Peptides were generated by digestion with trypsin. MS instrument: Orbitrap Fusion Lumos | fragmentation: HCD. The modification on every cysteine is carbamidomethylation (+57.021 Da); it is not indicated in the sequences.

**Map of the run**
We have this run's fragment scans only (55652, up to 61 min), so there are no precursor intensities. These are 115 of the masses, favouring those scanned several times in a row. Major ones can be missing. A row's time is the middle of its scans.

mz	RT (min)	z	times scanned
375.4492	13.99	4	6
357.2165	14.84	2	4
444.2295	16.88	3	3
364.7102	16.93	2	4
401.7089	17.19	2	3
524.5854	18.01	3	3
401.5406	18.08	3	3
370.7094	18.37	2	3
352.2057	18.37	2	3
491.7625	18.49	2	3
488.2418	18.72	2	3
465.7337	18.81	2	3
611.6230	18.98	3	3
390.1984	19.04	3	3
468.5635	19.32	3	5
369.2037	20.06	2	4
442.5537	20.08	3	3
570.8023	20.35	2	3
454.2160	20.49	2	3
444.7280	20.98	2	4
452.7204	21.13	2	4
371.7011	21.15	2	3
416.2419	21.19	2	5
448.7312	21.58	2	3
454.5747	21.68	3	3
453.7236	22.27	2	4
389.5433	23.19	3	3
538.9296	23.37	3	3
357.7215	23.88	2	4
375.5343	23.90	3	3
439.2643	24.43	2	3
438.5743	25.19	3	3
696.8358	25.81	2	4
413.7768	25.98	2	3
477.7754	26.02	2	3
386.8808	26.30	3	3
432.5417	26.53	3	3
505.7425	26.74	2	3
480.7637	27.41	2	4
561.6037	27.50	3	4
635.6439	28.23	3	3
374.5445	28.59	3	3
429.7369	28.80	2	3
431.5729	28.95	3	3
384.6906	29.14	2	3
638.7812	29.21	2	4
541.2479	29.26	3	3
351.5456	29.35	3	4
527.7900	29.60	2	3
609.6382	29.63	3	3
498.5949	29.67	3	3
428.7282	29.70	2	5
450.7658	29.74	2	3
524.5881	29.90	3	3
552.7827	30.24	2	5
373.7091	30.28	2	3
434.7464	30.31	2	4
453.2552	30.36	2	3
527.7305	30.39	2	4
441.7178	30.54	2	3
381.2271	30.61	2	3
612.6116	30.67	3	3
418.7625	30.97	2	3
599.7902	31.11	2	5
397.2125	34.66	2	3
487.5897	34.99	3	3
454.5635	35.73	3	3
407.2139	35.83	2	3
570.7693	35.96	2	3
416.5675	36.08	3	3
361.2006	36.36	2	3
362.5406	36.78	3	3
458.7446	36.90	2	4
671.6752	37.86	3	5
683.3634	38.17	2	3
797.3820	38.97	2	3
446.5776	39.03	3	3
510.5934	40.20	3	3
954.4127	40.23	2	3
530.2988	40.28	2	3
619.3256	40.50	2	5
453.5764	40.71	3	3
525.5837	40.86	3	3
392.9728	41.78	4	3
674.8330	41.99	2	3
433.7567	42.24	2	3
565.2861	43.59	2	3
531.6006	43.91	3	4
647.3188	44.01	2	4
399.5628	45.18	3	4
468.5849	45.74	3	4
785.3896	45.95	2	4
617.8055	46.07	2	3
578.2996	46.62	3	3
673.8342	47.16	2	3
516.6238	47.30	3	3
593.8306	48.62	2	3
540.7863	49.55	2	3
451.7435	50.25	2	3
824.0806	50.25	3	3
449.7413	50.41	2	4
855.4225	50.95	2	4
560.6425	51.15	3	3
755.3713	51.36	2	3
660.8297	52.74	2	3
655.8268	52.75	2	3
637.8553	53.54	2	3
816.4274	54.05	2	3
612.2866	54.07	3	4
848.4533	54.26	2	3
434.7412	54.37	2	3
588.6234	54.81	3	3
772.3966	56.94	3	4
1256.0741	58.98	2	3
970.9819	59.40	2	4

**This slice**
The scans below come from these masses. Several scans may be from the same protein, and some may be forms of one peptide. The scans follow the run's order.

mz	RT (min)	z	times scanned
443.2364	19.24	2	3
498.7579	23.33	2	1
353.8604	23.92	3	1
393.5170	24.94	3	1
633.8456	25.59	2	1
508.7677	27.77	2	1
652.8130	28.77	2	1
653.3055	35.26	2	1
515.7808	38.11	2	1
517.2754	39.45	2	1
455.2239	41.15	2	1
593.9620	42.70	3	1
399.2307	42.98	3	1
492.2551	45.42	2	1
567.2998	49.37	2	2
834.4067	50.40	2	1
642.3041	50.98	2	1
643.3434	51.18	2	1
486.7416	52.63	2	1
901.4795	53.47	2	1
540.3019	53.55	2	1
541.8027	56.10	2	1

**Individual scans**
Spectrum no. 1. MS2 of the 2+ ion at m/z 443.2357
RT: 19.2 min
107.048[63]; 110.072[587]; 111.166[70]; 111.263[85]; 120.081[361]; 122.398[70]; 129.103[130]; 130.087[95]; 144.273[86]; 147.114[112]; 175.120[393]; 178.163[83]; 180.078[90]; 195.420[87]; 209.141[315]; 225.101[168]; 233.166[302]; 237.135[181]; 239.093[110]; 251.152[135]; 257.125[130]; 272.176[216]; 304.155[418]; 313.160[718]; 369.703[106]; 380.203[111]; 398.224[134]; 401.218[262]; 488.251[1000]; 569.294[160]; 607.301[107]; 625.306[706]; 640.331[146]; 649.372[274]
Likeliest peptide: FLHSPER
Certainty: confident
Matched peaks: 110.072 is H immonium, 120.081 is F immonium, 175.120 is y1+, 225.101 is int HS, 233.166 is a2+, 251.152 is int LH, 304.155 is y5-H2O++, 313.160 is y5++, 369.703 is y6++, 398.224 is b3+, 401.218 is y3+, 488.251 is y4+, 607.301 is y5-H2O+, 625.306 is y5+

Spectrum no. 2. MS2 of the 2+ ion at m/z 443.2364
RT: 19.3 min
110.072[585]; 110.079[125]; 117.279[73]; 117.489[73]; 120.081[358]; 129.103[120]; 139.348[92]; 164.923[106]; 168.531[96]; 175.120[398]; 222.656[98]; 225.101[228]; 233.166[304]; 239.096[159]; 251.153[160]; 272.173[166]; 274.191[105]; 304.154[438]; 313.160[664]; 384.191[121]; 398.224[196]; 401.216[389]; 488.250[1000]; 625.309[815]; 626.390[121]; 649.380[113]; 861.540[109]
The same precursor as scan 1 and at about the same time. Shared peaks include scan 1's b3+, y1+, y3+, y4+, y5+ and y5++.
Likeliest peptide: FLHSPER
Certainty: fairly confident
Matched peaks: 110.072 is H immonium, 120.081 is F immonium, 175.120 is y1+, 225.101 is int HS, 233.166 is a2+, 251.153 is int LH, 304.154 is y5-H2O++, 313.160 is y5++, 384.191 is y3-NH3+, 398.224 is b3+, 401.216 is y3+, 488.250 is y4+, 625.309 is y5+

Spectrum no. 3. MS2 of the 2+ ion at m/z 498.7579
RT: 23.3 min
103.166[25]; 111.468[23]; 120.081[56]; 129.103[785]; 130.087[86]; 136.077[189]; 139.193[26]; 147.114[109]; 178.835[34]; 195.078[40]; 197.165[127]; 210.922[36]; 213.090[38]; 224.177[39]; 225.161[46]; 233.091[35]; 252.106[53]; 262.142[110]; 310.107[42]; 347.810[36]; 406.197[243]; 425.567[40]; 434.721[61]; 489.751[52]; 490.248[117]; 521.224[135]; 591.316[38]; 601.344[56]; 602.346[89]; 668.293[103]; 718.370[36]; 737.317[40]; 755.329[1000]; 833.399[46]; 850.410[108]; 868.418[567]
Likeliest peptide: KISFDGSDK
Certainty: confident
Matched peaks: 120.081 is F immonium, 129.103 is y1-H2O+, 130.087 is y1-NH3+, 147.114 is y1+, 224.177 is b2-H2O+, 225.161 is b2-NH3+, 252.106 is y5-H2O++, 262.142 is y2+, 406.197 is y4+, 489.751 is precursor-H2O++, 490.248 is precursor-NH3++, 521.224 is y5+, 591.316 is b5+, 668.293 is y6+, 737.317 is y7-H2O+, 755.329 is y7+, 850.410 is b8+, 868.418 is y8+

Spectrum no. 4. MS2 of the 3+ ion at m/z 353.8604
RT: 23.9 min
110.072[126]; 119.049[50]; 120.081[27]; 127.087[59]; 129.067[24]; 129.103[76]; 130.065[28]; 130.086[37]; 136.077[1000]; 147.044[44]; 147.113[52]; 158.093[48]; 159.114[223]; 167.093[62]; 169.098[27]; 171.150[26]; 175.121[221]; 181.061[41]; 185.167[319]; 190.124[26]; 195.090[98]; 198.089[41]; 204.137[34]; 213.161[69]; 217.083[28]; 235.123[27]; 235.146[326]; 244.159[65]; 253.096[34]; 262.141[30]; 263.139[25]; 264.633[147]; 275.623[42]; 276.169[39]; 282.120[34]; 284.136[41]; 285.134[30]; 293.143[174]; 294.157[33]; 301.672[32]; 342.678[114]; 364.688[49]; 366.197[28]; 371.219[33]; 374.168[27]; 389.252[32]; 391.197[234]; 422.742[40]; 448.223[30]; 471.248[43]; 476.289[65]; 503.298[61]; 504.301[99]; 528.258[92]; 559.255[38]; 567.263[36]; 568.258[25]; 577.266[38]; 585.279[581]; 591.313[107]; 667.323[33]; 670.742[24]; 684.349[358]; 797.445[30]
Likeliest peptide: YVIVGHSER
Certainty: confident
Matched peaks: 110.072 is H immonium, 136.077 is Y immonium, 158.093 is y1-NH3+, 167.093 is int GH-CO, 175.121 is y1+, 185.167 is int VI-CO, 195.090 is int GH, 213.161 is int VI, 217.083 is int SE, 235.146 is a2+, 263.139 is b2+, 264.633 is y4++, 282.120 is int GHS, 284.136 is y5-H2O++, 293.143 is y5++, 294.157 is int VGH, 342.678 is y6++, 374.168 is y3-NH3+, 391.197 is y3+, 528.258 is y4+, 567.263 is y5-H2O+, 568.258 is y5-NH3+, 585.279 is y5+, 667.323 is y6-NH3+, 684.349 is y6+

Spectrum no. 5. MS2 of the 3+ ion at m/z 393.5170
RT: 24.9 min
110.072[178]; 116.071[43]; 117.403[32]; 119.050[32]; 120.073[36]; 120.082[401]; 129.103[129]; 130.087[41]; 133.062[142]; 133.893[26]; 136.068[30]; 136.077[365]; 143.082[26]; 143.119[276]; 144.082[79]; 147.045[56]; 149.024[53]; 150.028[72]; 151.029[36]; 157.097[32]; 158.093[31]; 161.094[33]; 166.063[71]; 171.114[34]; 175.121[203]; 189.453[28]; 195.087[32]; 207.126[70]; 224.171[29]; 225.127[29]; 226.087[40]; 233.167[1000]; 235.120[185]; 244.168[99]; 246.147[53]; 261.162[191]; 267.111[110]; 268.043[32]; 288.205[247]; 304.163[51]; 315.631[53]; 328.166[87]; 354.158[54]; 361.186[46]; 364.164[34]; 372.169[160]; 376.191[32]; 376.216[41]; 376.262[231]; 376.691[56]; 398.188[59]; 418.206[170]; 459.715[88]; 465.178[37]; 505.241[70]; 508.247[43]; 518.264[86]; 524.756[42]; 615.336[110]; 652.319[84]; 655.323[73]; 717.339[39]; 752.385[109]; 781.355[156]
Likeliest peptide: YPHEFSGGQ[+0.9840]R
Certainty: confident
Matched peaks: 110.072 is H immonium, 120.082 is F immonium, 136.077 is Y immonium, 158.093 is y1-NH3+, 175.121 is y1+, 304.163 is y2+, 361.186 is y3+, 364.164 is int PHE, 372.169 is b6-H2O++, 398.188 is b3+, 418.206 is y4+, 459.715 is y8++, 505.241 is y5+, 508.247 is y9++, 652.319 is y6+, 781.355 is y7+

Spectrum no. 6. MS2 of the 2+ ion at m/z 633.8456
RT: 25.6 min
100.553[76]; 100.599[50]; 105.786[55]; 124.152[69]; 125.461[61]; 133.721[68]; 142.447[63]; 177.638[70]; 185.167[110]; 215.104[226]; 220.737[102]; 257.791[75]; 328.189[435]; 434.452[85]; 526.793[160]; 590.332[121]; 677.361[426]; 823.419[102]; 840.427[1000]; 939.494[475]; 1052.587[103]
Likeliest peptide: VDIVYSSNNKK
Certainty: fairly confident
Matched peaks: 215.104 is b2+, 328.189 is b3+, 526.793 is y9++, 590.332 is y5+, 677.361 is b6+, 840.427 is y7+, 939.494 is y8+, 1052.587 is y9+

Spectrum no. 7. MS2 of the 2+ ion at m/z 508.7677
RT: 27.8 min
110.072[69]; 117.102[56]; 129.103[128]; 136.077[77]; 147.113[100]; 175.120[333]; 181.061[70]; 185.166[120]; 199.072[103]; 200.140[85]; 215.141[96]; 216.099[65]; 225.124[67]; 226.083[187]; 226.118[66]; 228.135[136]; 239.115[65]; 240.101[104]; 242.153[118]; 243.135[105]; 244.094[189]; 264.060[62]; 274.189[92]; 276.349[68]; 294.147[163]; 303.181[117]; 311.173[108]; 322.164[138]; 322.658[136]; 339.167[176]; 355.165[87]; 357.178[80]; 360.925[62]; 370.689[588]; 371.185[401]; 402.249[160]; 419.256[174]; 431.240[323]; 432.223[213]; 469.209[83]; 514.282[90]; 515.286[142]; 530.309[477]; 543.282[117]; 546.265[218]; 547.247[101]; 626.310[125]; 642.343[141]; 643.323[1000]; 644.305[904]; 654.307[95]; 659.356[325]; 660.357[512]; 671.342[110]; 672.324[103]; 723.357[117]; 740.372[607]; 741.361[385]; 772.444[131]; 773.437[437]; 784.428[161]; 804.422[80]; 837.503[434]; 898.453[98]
Likeliest peptide: ENLEQQVR at M+1
Certainty: confident
Matched peaks: 175.120 is y1+, 216.099 is a2+, 226.083 is b2-H2O+, 244.094 is b2+, 274.189 is y2+, 339.167 is b3-H2O+, 357.178 is b3+, 402.249 is y3+, 530.309 is y4+, 659.356 is y5+, 660.357 is y5+ iso1, 772.444 is y6+

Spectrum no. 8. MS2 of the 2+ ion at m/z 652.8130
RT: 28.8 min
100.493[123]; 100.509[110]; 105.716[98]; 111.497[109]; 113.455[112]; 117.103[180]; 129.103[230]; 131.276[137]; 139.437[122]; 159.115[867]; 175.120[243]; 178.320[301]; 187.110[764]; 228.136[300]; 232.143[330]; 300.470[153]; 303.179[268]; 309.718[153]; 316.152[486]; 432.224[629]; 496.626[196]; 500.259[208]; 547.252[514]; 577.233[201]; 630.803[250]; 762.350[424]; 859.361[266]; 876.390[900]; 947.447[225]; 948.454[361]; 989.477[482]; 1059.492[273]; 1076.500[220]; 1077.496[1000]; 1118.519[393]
Likeliest peptide: SVEINNTDAEGR
Certainty: confident
Matched peaks: 159.115 is a2+, 175.120 is y1+, 187.110 is b2+, 228.136 is int IN, 232.143 is y2+, 316.152 is b3+, 432.224 is y4+, 547.252 is y5+, 762.350 is y7+, 859.361 is y8-NH3+, 876.390 is y8+, 989.477 is y9+, 1118.519 is y10+

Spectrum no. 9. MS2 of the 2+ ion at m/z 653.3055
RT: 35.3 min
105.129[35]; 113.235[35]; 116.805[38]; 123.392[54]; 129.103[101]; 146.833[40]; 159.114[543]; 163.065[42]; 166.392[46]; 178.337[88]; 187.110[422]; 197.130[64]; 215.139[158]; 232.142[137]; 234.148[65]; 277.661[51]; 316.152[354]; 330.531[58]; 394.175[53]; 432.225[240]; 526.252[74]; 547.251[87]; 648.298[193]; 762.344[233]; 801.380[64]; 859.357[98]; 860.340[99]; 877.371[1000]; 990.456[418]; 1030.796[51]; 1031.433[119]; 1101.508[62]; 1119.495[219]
Against scan 8, the neutral mass is about 0.99 Da heavier. Shared peaks include scan 8's b2+, b3+, y2+, y4+, y5+ and y7+. Shifted by that mass: scan 8's y8+ to 877.371, y9+ to 990.456, y10+ to 1119.495.
Likeliest peptide: SVEIN[+0.9840]NTDAEGR
Certainty: confident
Matched peaks: 159.114 is a2+, 187.110 is b2+, 232.142 is y2+, 316.152 is b3+, 432.225 is y4+, 526.252 is b5-H2O+, 547.251 is y5+, 648.298 is y6+, 762.344 is y7+, 859.357 is y8-H2O+, 860.340 is y8-NH3+, 877.371 is y8+, 990.456 is y9+, 1119.495 is y10+

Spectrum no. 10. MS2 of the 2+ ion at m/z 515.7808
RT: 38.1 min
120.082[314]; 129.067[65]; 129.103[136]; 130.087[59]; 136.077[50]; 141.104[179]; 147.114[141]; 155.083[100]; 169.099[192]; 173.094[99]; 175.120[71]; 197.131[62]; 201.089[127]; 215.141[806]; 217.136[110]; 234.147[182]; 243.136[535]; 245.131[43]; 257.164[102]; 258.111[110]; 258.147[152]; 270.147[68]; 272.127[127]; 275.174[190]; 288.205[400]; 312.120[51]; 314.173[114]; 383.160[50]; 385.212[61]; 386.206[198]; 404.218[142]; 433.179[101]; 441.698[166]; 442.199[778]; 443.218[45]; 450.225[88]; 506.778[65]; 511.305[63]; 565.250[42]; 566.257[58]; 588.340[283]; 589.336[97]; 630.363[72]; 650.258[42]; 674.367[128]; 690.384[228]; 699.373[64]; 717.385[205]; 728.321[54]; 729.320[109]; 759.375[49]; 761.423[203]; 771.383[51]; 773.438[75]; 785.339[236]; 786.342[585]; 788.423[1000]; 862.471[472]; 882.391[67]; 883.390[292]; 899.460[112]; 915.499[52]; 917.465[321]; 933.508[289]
Likeliest peptide: LEAEALEQK
Certainty: confident
Matched peaks: 129.103 is y1-H2O+, 130.087 is y1-NH3+, 147.114 is y1+, 215.141 is a2+, 243.136 is b2+, 257.164 is y2-H2O+, 258.147 is y2-NH3+, 272.127 is int AEA, 275.174 is y2+, 314.173 is b3+, 385.212 is int AEAL, 386.206 is y3-H2O+, 404.218 is y3+, 443.218 is b4+, 506.778 is precursor-H2O++, 588.340 is y5+, 699.373 is y6-H2O+, 717.385 is y6+, 788.423 is y7+, 899.460 is y8-H2O+, 917.465 is y8+
Probable second peptide in the scan: FPGYDSESK/2 at m/z 515.24, with 234.147 is y2+, 245.131 is b2+, 450.225 is y4+, 565.250 is y5+, 728.321 is y6+, 785.339 is y7+, 882.391 is y8+

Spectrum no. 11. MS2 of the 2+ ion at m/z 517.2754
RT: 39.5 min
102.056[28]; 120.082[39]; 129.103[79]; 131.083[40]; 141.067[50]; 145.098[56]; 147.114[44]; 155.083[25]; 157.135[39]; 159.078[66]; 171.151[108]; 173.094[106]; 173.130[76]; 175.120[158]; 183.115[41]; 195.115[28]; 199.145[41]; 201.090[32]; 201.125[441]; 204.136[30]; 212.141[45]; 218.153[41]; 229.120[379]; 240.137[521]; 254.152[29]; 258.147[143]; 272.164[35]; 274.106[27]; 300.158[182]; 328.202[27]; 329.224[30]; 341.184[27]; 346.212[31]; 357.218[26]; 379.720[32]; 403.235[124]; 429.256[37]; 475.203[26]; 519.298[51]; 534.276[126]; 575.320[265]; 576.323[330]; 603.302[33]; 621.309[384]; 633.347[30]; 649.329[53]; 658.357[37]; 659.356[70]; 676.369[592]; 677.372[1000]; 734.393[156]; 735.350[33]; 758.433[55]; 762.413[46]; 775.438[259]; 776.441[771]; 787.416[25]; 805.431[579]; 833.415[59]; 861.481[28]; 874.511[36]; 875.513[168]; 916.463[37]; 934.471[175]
Likeliest peptide: VEALSMGQAK
Certainty: confident
Matched peaks: 102.056 is E immonium, 129.103 is y1-H2O+, 147.114 is y1+, 201.125 is a2+, 218.153 is y2+, 229.120 is b2+, 272.164 is a3+, 300.158 is b3+, 328.202 is y3-H2O+, 346.212 is y3+, 403.235 is y4+, 534.276 is y5+, 603.302 is y6-H2O+, 621.309 is y6+, 734.393 is y7+, 787.416 is y8-H2O+, 805.431 is y8+, 916.463 is y9-H2O+, 934.471 is y9+
Probable second peptide in the scan: GTVVTGTLER/2 at m/z 516.79, with 159.078 is b2+, 175.120 is y1+, 258.147 is b3+, 357.218 is b4+, 575.320 is y5+, 676.369 is y6+, 775.438 is y7+, 874.511 is y8+

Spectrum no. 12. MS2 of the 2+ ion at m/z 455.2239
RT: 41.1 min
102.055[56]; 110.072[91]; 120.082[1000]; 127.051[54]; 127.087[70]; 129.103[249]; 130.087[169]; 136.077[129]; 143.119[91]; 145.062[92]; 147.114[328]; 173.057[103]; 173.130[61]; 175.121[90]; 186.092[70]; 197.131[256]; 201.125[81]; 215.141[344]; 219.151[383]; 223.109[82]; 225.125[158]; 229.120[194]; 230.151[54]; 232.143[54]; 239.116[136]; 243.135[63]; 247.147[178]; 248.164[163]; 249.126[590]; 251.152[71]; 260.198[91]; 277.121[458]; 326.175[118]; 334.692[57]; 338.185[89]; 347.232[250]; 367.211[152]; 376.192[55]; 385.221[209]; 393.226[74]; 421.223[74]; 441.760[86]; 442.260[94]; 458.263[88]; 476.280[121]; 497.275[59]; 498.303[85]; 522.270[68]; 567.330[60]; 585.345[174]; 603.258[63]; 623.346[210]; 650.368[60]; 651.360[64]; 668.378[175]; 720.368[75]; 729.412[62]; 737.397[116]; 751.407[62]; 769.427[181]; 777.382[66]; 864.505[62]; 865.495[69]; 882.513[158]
Likeliest peptide: DGNFESLK
Certainty: confident
Matched peaks: 102.055 is E immonium, 120.082 is F immonium, 129.103 is y1-H2O+, 130.087 is y1-NH3+, 145.062 is a2+, 147.114 is y1+, 173.057 is b2+, 260.198 is y2+, 347.232 is y3+, 458.263 is y4-H2O+, 476.280 is y4+, 623.346 is y5+, 720.368 is y6-NH3+, 737.397 is y6+, 777.382 is y7-NH3+

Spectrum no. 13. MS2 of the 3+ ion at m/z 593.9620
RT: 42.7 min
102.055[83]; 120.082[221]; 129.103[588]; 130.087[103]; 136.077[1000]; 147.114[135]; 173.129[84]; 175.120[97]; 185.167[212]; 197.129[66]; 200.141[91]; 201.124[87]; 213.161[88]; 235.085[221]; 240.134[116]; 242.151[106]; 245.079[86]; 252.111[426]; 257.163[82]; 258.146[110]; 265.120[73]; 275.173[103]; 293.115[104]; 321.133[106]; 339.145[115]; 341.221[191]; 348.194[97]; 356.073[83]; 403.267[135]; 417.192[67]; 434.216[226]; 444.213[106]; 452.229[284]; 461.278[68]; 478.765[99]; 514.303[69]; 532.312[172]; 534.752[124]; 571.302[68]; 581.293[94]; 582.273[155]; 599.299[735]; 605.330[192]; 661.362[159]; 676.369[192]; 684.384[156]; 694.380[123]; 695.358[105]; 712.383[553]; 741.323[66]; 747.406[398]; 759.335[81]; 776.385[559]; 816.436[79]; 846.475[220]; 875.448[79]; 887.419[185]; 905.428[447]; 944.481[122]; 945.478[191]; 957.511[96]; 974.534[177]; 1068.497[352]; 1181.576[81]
Likeliest peptide: NHSIFLYEDEEKQK
Certainty: confident
Matched peaks: 102.055 is E immonium, 120.082 is F immonium, 129.103 is y1-H2O+, 130.087 is y1-NH3+, 136.077 is Y immonium, 147.114 is y1+, 173.129 is int SI-CO, 201.124 is int SI, 235.085 is b2-NH3+, 245.079 is int ED, 252.111 is b2+, 257.163 is y2-H2O+, 258.146 is y2-NH3+, 265.120 is int YE-CO, 275.173 is y2+, 293.115 is int YE, 321.133 is b3-H2O+, 339.145 is b3+, 348.194 is int SIF, 403.267 is y3+, 434.216 is b4-H2O+, 444.213 is y7-H2O++, 452.229 is b4+, 514.303 is y4-H2O+, 532.312 is y4+, 534.752 is y8++, 571.302 is a5+, 581.293 is b5-H2O+, 582.273 is b5-NH3+, 599.299 is b5+, 661.362 is y5+, 684.384 is a6+, 694.380 is b6-H2O+, 695.358 is b6-NH3+, 712.383 is b6+, 776.385 is y6+, 875.448 is b7+, 887.419 is y7-H2O+, 905.428 is y7+, 1068.497 is y8+, 1181.576 is y9+
Probable second peptide in the scan: VIQVAAGSSNLK/2 at m/z 593.85, with 213.161 is b2+, 341.221 is b3+, 461.278 is y4+, 605.330 is y6+, 676.369 is y7+, 747.406 is y8+, 846.475 is y9+, 974.534 is y10+

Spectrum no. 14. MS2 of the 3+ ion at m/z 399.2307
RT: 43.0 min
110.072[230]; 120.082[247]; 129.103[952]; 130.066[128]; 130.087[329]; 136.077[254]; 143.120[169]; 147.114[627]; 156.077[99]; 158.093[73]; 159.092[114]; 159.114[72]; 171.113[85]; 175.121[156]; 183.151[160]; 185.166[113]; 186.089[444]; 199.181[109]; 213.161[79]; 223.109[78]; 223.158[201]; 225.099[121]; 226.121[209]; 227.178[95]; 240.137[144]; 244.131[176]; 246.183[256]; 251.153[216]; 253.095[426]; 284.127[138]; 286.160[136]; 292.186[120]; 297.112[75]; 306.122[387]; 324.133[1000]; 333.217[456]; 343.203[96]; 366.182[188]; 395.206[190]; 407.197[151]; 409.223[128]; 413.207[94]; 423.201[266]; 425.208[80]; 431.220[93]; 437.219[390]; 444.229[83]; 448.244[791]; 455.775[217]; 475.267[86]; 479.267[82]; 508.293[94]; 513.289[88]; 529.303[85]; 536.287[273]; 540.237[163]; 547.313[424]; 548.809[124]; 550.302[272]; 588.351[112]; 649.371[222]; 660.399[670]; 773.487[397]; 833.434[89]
Likeliest peptide: VADHILVDSVK
Certainty: confident
Matched peaks: 110.072 is H immonium, 129.103 is y1-H2O+, 130.087 is y1-NH3+, 143.120 is a2+, 147.114 is y1+, 171.113 is b2+, 246.183 is y2+, 324.133 is int ADH, 333.217 is y3+, 366.182 is int DHI, 395.206 is a4+, 423.201 is b4+, 431.220 is y4-NH3+, 437.219 is int ADHI, 448.244 is y4+, 455.775 is y8++, 479.267 is int DHIL, 508.293 is a5+, 513.289 is y9++, 529.303 is y5-H2O+, 536.287 is b5+, 547.313 is y5+, 548.809 is y10++, 649.371 is b6+, 660.399 is y6+, 773.487 is y7+

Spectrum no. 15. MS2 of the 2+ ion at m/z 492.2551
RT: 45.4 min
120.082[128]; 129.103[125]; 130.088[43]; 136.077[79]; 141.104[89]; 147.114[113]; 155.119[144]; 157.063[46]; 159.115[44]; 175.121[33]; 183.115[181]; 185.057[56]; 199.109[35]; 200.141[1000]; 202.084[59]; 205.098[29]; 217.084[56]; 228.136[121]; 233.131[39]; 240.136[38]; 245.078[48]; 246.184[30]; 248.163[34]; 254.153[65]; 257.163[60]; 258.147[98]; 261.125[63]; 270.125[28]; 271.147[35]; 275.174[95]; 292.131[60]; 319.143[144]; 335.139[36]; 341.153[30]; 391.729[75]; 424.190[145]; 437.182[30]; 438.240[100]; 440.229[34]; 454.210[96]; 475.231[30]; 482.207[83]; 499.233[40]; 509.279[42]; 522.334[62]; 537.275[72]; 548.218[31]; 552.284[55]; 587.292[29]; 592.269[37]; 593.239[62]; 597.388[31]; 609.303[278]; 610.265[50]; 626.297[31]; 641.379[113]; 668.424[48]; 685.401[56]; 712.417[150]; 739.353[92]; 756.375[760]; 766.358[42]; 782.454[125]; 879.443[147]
Likeliest peptide: NIFGNYQK
Certainty: confident
Matched peaks: 120.082 is F immonium, 129.103 is y1-H2O+, 130.088 is y1-NH3+, 136.077 is Y immonium, 147.114 is y1+, 200.141 is a2+, 205.098 is int FG, 228.136 is b2+, 257.163 is y2-H2O+, 258.147 is y2-NH3+, 275.174 is y2+, 292.131 is int YQ, 319.143 is int FGN, 335.139 is int GNY, 438.240 is y3+, 482.207 is int FGNY, 552.284 is y4+, 609.303 is y5+, 739.353 is y6-NH3+, 756.375 is y6+

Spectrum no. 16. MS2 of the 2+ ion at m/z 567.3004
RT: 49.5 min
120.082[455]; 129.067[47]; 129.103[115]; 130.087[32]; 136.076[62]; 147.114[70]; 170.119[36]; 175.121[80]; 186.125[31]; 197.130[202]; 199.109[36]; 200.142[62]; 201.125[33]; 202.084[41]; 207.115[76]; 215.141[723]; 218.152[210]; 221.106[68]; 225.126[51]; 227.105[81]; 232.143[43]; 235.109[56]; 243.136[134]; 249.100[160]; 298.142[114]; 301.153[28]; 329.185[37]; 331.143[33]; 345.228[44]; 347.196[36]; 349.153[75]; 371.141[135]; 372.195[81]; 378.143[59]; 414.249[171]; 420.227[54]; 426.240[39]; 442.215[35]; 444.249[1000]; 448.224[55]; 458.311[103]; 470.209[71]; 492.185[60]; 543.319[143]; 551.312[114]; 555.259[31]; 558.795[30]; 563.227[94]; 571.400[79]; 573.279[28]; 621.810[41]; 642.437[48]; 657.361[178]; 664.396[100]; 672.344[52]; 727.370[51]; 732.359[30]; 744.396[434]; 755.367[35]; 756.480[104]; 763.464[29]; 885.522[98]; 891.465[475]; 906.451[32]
Likeliest peptide: EIFSNVPEAK
Certainty: confident
Matched peaks: 120.082 is F immonium, 129.103 is y1-H2O+, 130.087 is y1-NH3+, 147.114 is y1+, 197.130 is int VP, 199.109 is int PE-CO, 200.142 is y2-H2O+, 201.125 is y2-NH3+, 202.084 is int SN, 207.115 is int FS-CO, 215.141 is a2+, 218.152 is y2+, 225.126 is b2-H2O+, 227.105 is int PE, 235.109 is int FS, 243.136 is b2+, 298.142 is int PEA, 301.153 is int SNV, 329.185 is y6++, 331.143 is int FSN-H2O, 347.196 is y3+, 349.153 is int FSN, 372.195 is b3-H2O+, 426.240 is y4-H2O+, 444.249 is y4+, 448.224 is int FSNV, 543.319 is y5+, 657.361 is y6+, 672.344 is b6-H2O+, 727.370 is y7-NH3+, 744.396 is y7+, 891.465 is y8+

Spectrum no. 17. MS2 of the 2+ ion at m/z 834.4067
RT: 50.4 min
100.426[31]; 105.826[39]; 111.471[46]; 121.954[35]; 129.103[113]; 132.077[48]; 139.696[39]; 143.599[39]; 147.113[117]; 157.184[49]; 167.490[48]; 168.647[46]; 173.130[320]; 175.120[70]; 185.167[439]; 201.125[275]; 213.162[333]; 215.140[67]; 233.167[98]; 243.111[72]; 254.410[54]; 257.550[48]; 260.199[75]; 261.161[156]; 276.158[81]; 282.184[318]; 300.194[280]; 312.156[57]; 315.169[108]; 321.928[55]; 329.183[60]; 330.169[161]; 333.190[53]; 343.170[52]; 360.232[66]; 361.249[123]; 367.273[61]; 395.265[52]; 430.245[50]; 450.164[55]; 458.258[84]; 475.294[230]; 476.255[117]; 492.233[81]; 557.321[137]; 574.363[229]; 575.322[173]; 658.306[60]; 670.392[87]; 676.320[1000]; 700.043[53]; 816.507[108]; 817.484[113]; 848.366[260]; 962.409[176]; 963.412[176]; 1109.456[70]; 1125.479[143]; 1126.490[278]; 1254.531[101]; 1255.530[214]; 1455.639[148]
Likeliest peptide: LVSIEYNGDPSSEEK at M+1
Certainty: confident
Matched peaks: 129.103 is y1-H2O+, 147.113 is y1+, 173.130 is int SI-CO, 185.167 is a2+, 201.125 is int SI, 213.162 is b2+, 276.158 is y2+, 282.184 is b3-H2O+, 300.194 is b3+, 312.156 is int SIE-H2O, 330.169 is int SIE, 395.265 is b4-H2O+, 450.164 is int YNGD, 492.233 is y4+, 658.306 is y6-H2O+, 676.320 is y6+, 848.366 is y8+, 962.409 is y9+, 963.412 is y9+ iso1, 1125.479 is y10+, 1126.490 is y10+ iso1, 1254.531 is y11+, 1255.530 is y11+ iso1

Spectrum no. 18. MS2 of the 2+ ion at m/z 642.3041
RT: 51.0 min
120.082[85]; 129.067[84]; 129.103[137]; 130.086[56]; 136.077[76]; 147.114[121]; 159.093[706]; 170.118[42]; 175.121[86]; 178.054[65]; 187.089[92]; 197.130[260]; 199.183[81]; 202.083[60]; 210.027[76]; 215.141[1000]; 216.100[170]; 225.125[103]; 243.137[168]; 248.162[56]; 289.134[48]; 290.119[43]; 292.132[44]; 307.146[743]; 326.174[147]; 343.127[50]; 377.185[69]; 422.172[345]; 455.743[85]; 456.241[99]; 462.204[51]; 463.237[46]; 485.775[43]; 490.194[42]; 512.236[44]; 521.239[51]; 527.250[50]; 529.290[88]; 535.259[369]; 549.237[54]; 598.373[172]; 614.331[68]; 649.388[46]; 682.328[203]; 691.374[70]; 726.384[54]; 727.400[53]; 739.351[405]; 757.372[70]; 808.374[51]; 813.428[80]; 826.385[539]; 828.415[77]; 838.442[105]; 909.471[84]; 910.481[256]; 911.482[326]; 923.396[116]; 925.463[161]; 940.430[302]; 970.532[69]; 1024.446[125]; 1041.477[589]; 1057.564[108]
Likeliest peptide: EITNSGFLDCK
Certainty: confident
Matched peaks: 120.082 is F immonium, 129.103 is y1-H2O+, 130.086 is y1-NH3+, 147.114 is y1+, 202.083 is int NS, 215.141 is a2+, 216.100 is int TN, 225.125 is b2-H2O+, 243.137 is b2+, 289.134 is y2-H2O+, 290.119 is y2-NH3+, 292.132 is int SGF, 307.146 is y2+, 326.174 is b3-H2O+, 422.172 is y3+, 462.204 is y8-NH3++, 512.236 is y9-H2O++, 521.239 is y9++, 527.250 is b5-H2O+, 535.259 is y4+, 682.328 is y5+, 739.351 is y6+, 808.374 is y7-H2O+, 826.385 is y7+, 923.396 is y8-NH3+, 940.430 is y8+, 1024.446 is y9-NH3+, 1041.477 is y9+

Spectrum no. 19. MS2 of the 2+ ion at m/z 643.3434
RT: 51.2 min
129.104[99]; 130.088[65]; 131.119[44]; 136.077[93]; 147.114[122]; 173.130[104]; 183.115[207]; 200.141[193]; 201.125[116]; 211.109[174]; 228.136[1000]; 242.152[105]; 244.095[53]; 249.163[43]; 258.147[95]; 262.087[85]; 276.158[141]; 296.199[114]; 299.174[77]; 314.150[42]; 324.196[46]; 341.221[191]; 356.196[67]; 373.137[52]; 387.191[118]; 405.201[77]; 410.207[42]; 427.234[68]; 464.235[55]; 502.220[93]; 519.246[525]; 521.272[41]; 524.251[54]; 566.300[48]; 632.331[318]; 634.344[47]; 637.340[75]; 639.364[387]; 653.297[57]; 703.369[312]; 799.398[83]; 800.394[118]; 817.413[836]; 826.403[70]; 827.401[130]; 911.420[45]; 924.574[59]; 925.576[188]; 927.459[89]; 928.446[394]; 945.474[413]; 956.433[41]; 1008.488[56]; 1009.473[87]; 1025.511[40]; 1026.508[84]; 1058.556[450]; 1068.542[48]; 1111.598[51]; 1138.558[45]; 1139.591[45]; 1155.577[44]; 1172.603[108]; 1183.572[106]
Likeliest peptide: LNLQNAINEEK
Certainty: confident
Matched peaks: 129.104 is y1-H2O+, 130.088 is y1-NH3+, 147.114 is y1+, 200.141 is a2+, 211.109 is b2-NH3+, 228.136 is b2+, 242.152 is int LQ, 244.095 is int NE, 258.147 is y2-H2O+, 276.158 is y2+, 299.174 is int NAI, 314.150 is int QNA, 324.196 is b3-NH3+, 341.221 is b3+, 356.196 is int NLQ, 373.137 is int NEE, 387.191 is y3-H2O+, 405.201 is y3+, 427.234 is int LQNA, 464.235 is y8-H2O++, 502.220 is y4-NH3+, 519.246 is y4+, 521.272 is y9-NH3++, 566.300 is b5-NH3+, 632.331 is y5+, 634.344 is precursor-H2O++, 637.340 is b6-NH3+, 703.369 is y6+, 799.398 is y7-H2O+, 817.413 is y7+, 927.459 is y8-H2O+, 928.446 is y8-NH3+, 945.474 is y8+, 1058.556 is y9+, 1155.577 is y10-NH3+, 1172.603 is y10+

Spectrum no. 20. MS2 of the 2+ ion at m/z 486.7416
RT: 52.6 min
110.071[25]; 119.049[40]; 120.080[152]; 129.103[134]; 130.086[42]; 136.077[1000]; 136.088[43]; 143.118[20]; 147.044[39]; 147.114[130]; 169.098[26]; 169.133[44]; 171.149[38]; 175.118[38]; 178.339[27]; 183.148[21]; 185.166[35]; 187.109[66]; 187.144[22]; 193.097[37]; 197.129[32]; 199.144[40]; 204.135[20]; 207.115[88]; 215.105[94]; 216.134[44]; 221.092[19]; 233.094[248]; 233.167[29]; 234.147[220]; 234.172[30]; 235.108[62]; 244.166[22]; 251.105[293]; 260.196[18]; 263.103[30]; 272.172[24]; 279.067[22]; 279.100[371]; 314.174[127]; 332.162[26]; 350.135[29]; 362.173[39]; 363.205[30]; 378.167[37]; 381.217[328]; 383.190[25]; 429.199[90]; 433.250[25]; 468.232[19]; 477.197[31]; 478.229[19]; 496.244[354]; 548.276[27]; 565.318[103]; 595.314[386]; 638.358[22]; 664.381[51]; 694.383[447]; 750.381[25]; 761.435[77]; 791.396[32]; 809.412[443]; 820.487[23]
Likeliest peptide: YDVVDFSK
Certainty: confident
Matched peaks: 120.080 is F immonium, 129.103 is y1-H2O+, 130.086 is y1-NH3+, 136.077 is Y immonium, 147.114 is y1+, 171.149 is int VV-CO, 187.109 is int DV-CO, 199.144 is int VV, 207.115 is int FS-CO, 215.105 is int DV, 216.134 is y2-H2O+, 234.147 is y2+, 235.108 is int FS, 251.105 is a2+, 263.103 is int DF, 279.100 is b2+, 314.174 is int DVV, 350.135 is int DFS, 362.173 is int VDF, 363.205 is y3-H2O+, 378.167 is b3+, 381.217 is y3+, 429.199 is int DVVD, 478.229 is precursor-NH3++, 496.244 is y4+, 595.314 is y5+, 694.383 is y6+, 791.396 is y7-H2O+, 809.412 is y7+

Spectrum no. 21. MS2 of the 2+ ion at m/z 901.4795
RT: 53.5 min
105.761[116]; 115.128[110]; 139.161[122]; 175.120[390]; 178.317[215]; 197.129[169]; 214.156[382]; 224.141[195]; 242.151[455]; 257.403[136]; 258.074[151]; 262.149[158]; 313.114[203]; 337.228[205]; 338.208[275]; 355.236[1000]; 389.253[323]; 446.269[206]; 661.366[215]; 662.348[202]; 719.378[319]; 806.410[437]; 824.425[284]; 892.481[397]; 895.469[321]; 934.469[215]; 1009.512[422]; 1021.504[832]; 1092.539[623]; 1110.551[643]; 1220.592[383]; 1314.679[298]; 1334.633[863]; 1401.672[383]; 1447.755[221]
Likeliest peptide: QLLINQASQSGTGDLTR
Certainty: confident
Matched peaks: 175.120 is y1+, 214.156 is a2+, 224.141 is b2-H2O+, 242.151 is b2+, 337.228 is b3-H2O+, 338.208 is b3-NH3+, 355.236 is b3+, 389.253 is y3+, 662.348 is y6+, 719.378 is y7+, 806.410 is y8+, 892.481 is precursor-H2O++, 934.469 is y9+, 1021.504 is y10+, 1092.539 is y11+, 1220.592 is y12+, 1334.633 is y13+

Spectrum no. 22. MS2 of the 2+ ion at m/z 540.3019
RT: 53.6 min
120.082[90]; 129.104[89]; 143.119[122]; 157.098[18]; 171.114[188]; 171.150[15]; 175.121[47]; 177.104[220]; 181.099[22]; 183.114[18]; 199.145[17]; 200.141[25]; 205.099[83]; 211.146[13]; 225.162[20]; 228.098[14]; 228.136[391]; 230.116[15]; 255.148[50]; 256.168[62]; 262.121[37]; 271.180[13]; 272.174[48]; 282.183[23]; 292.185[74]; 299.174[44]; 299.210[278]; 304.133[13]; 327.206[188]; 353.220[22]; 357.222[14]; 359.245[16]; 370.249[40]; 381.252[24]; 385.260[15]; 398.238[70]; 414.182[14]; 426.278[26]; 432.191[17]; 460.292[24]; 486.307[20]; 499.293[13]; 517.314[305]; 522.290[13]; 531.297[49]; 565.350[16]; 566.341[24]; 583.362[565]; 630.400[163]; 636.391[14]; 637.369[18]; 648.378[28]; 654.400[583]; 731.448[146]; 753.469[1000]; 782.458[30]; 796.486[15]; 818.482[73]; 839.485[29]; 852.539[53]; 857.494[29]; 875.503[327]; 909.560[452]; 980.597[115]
Likeliest peptide: GFGSTIGTALR
Certainty: confident
Matched peaks: 120.082 is F immonium, 175.121 is y1+, 177.104 is a2+, 205.099 is b2+, 230.116 is int GTA, 262.121 is b3+, 271.180 is y2-NH3+, 357.222 is y7-H2O++, 359.245 is y3+, 432.191 is b5-H2O+, 460.292 is y4+, 517.314 is y5+, 531.297 is precursor-H2O++, 630.400 is y6+, 731.448 is y7+, 818.482 is y8+, 857.494 is y9-H2O+, 875.503 is y9+
Probable second peptide in the scan: VAGVVAPTLPR/2 at m/z 540.34, with 171.114 is b2+, 228.136 is b3+, 272.174 is y2+, 327.206 is b4+, 385.260 is y3+, 426.278 is b5+, 486.307 is y4+, 583.362 is y5+, 654.400 is y6+, 753.469 is y7+, 852.539 is y8+, 909.560 is y9+, 980.597 is y10+

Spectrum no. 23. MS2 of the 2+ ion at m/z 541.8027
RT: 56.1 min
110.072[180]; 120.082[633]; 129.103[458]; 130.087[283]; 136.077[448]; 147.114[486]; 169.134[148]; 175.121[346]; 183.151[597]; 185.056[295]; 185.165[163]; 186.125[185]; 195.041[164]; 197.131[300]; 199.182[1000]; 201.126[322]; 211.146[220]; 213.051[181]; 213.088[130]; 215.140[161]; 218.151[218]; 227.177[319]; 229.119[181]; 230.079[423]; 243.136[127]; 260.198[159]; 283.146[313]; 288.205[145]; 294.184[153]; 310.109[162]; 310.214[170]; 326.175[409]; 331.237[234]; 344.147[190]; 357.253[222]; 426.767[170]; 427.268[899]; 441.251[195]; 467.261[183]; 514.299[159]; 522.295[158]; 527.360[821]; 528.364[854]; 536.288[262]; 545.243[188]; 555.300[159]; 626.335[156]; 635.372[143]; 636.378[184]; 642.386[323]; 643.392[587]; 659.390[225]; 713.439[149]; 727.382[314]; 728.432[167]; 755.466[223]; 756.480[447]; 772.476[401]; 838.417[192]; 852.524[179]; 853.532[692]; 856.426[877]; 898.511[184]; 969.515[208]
Likeliest peptide: IIETANFFK
Certainty: confident
Matched peaks: 120.082 is F immonium, 129.103 is y1-H2O+, 130.087 is y1-NH3+, 147.114 is y1+, 199.182 is a2+, 227.177 is b2+, 294.184 is y2+, 441.251 is y3+, 555.300 is y4+, 626.335 is y5+, 727.382 is y6+, 838.417 is y7-H2O+, 856.426 is y7+, 969.515 is y8+

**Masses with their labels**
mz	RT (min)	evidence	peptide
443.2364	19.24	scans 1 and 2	FLHSPER
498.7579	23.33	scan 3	KISFDGSDK
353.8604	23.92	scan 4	YVIVGHSER
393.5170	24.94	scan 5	YPHEFSGGQ[+0.9840]R
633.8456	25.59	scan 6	VDIVYSSNNKK
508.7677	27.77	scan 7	ENLEQQVR at M+1
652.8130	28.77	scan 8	SVEINNTDAEGR
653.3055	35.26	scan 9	SVEIN[+0.9840]NTDAEGR
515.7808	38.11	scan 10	LEAEALEQK
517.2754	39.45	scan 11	VEALSMGQAK
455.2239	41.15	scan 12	DGNFESLK
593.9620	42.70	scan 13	NHSIFLYEDEEKQK
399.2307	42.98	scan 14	VADHILVDSVK
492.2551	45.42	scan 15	NIFGNYQK
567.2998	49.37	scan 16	EIFSNVPEAK
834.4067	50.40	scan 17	LVSIEYNGDPSSEEK at M+1
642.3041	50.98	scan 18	EITNSGFLDCK
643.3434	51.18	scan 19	LNLQNAINEEK
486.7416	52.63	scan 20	YDVVDFSK
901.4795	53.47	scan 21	QLLINQASQSGTGDLTR
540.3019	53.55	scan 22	GFGSTIGTALR
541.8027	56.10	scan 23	IIETANFFK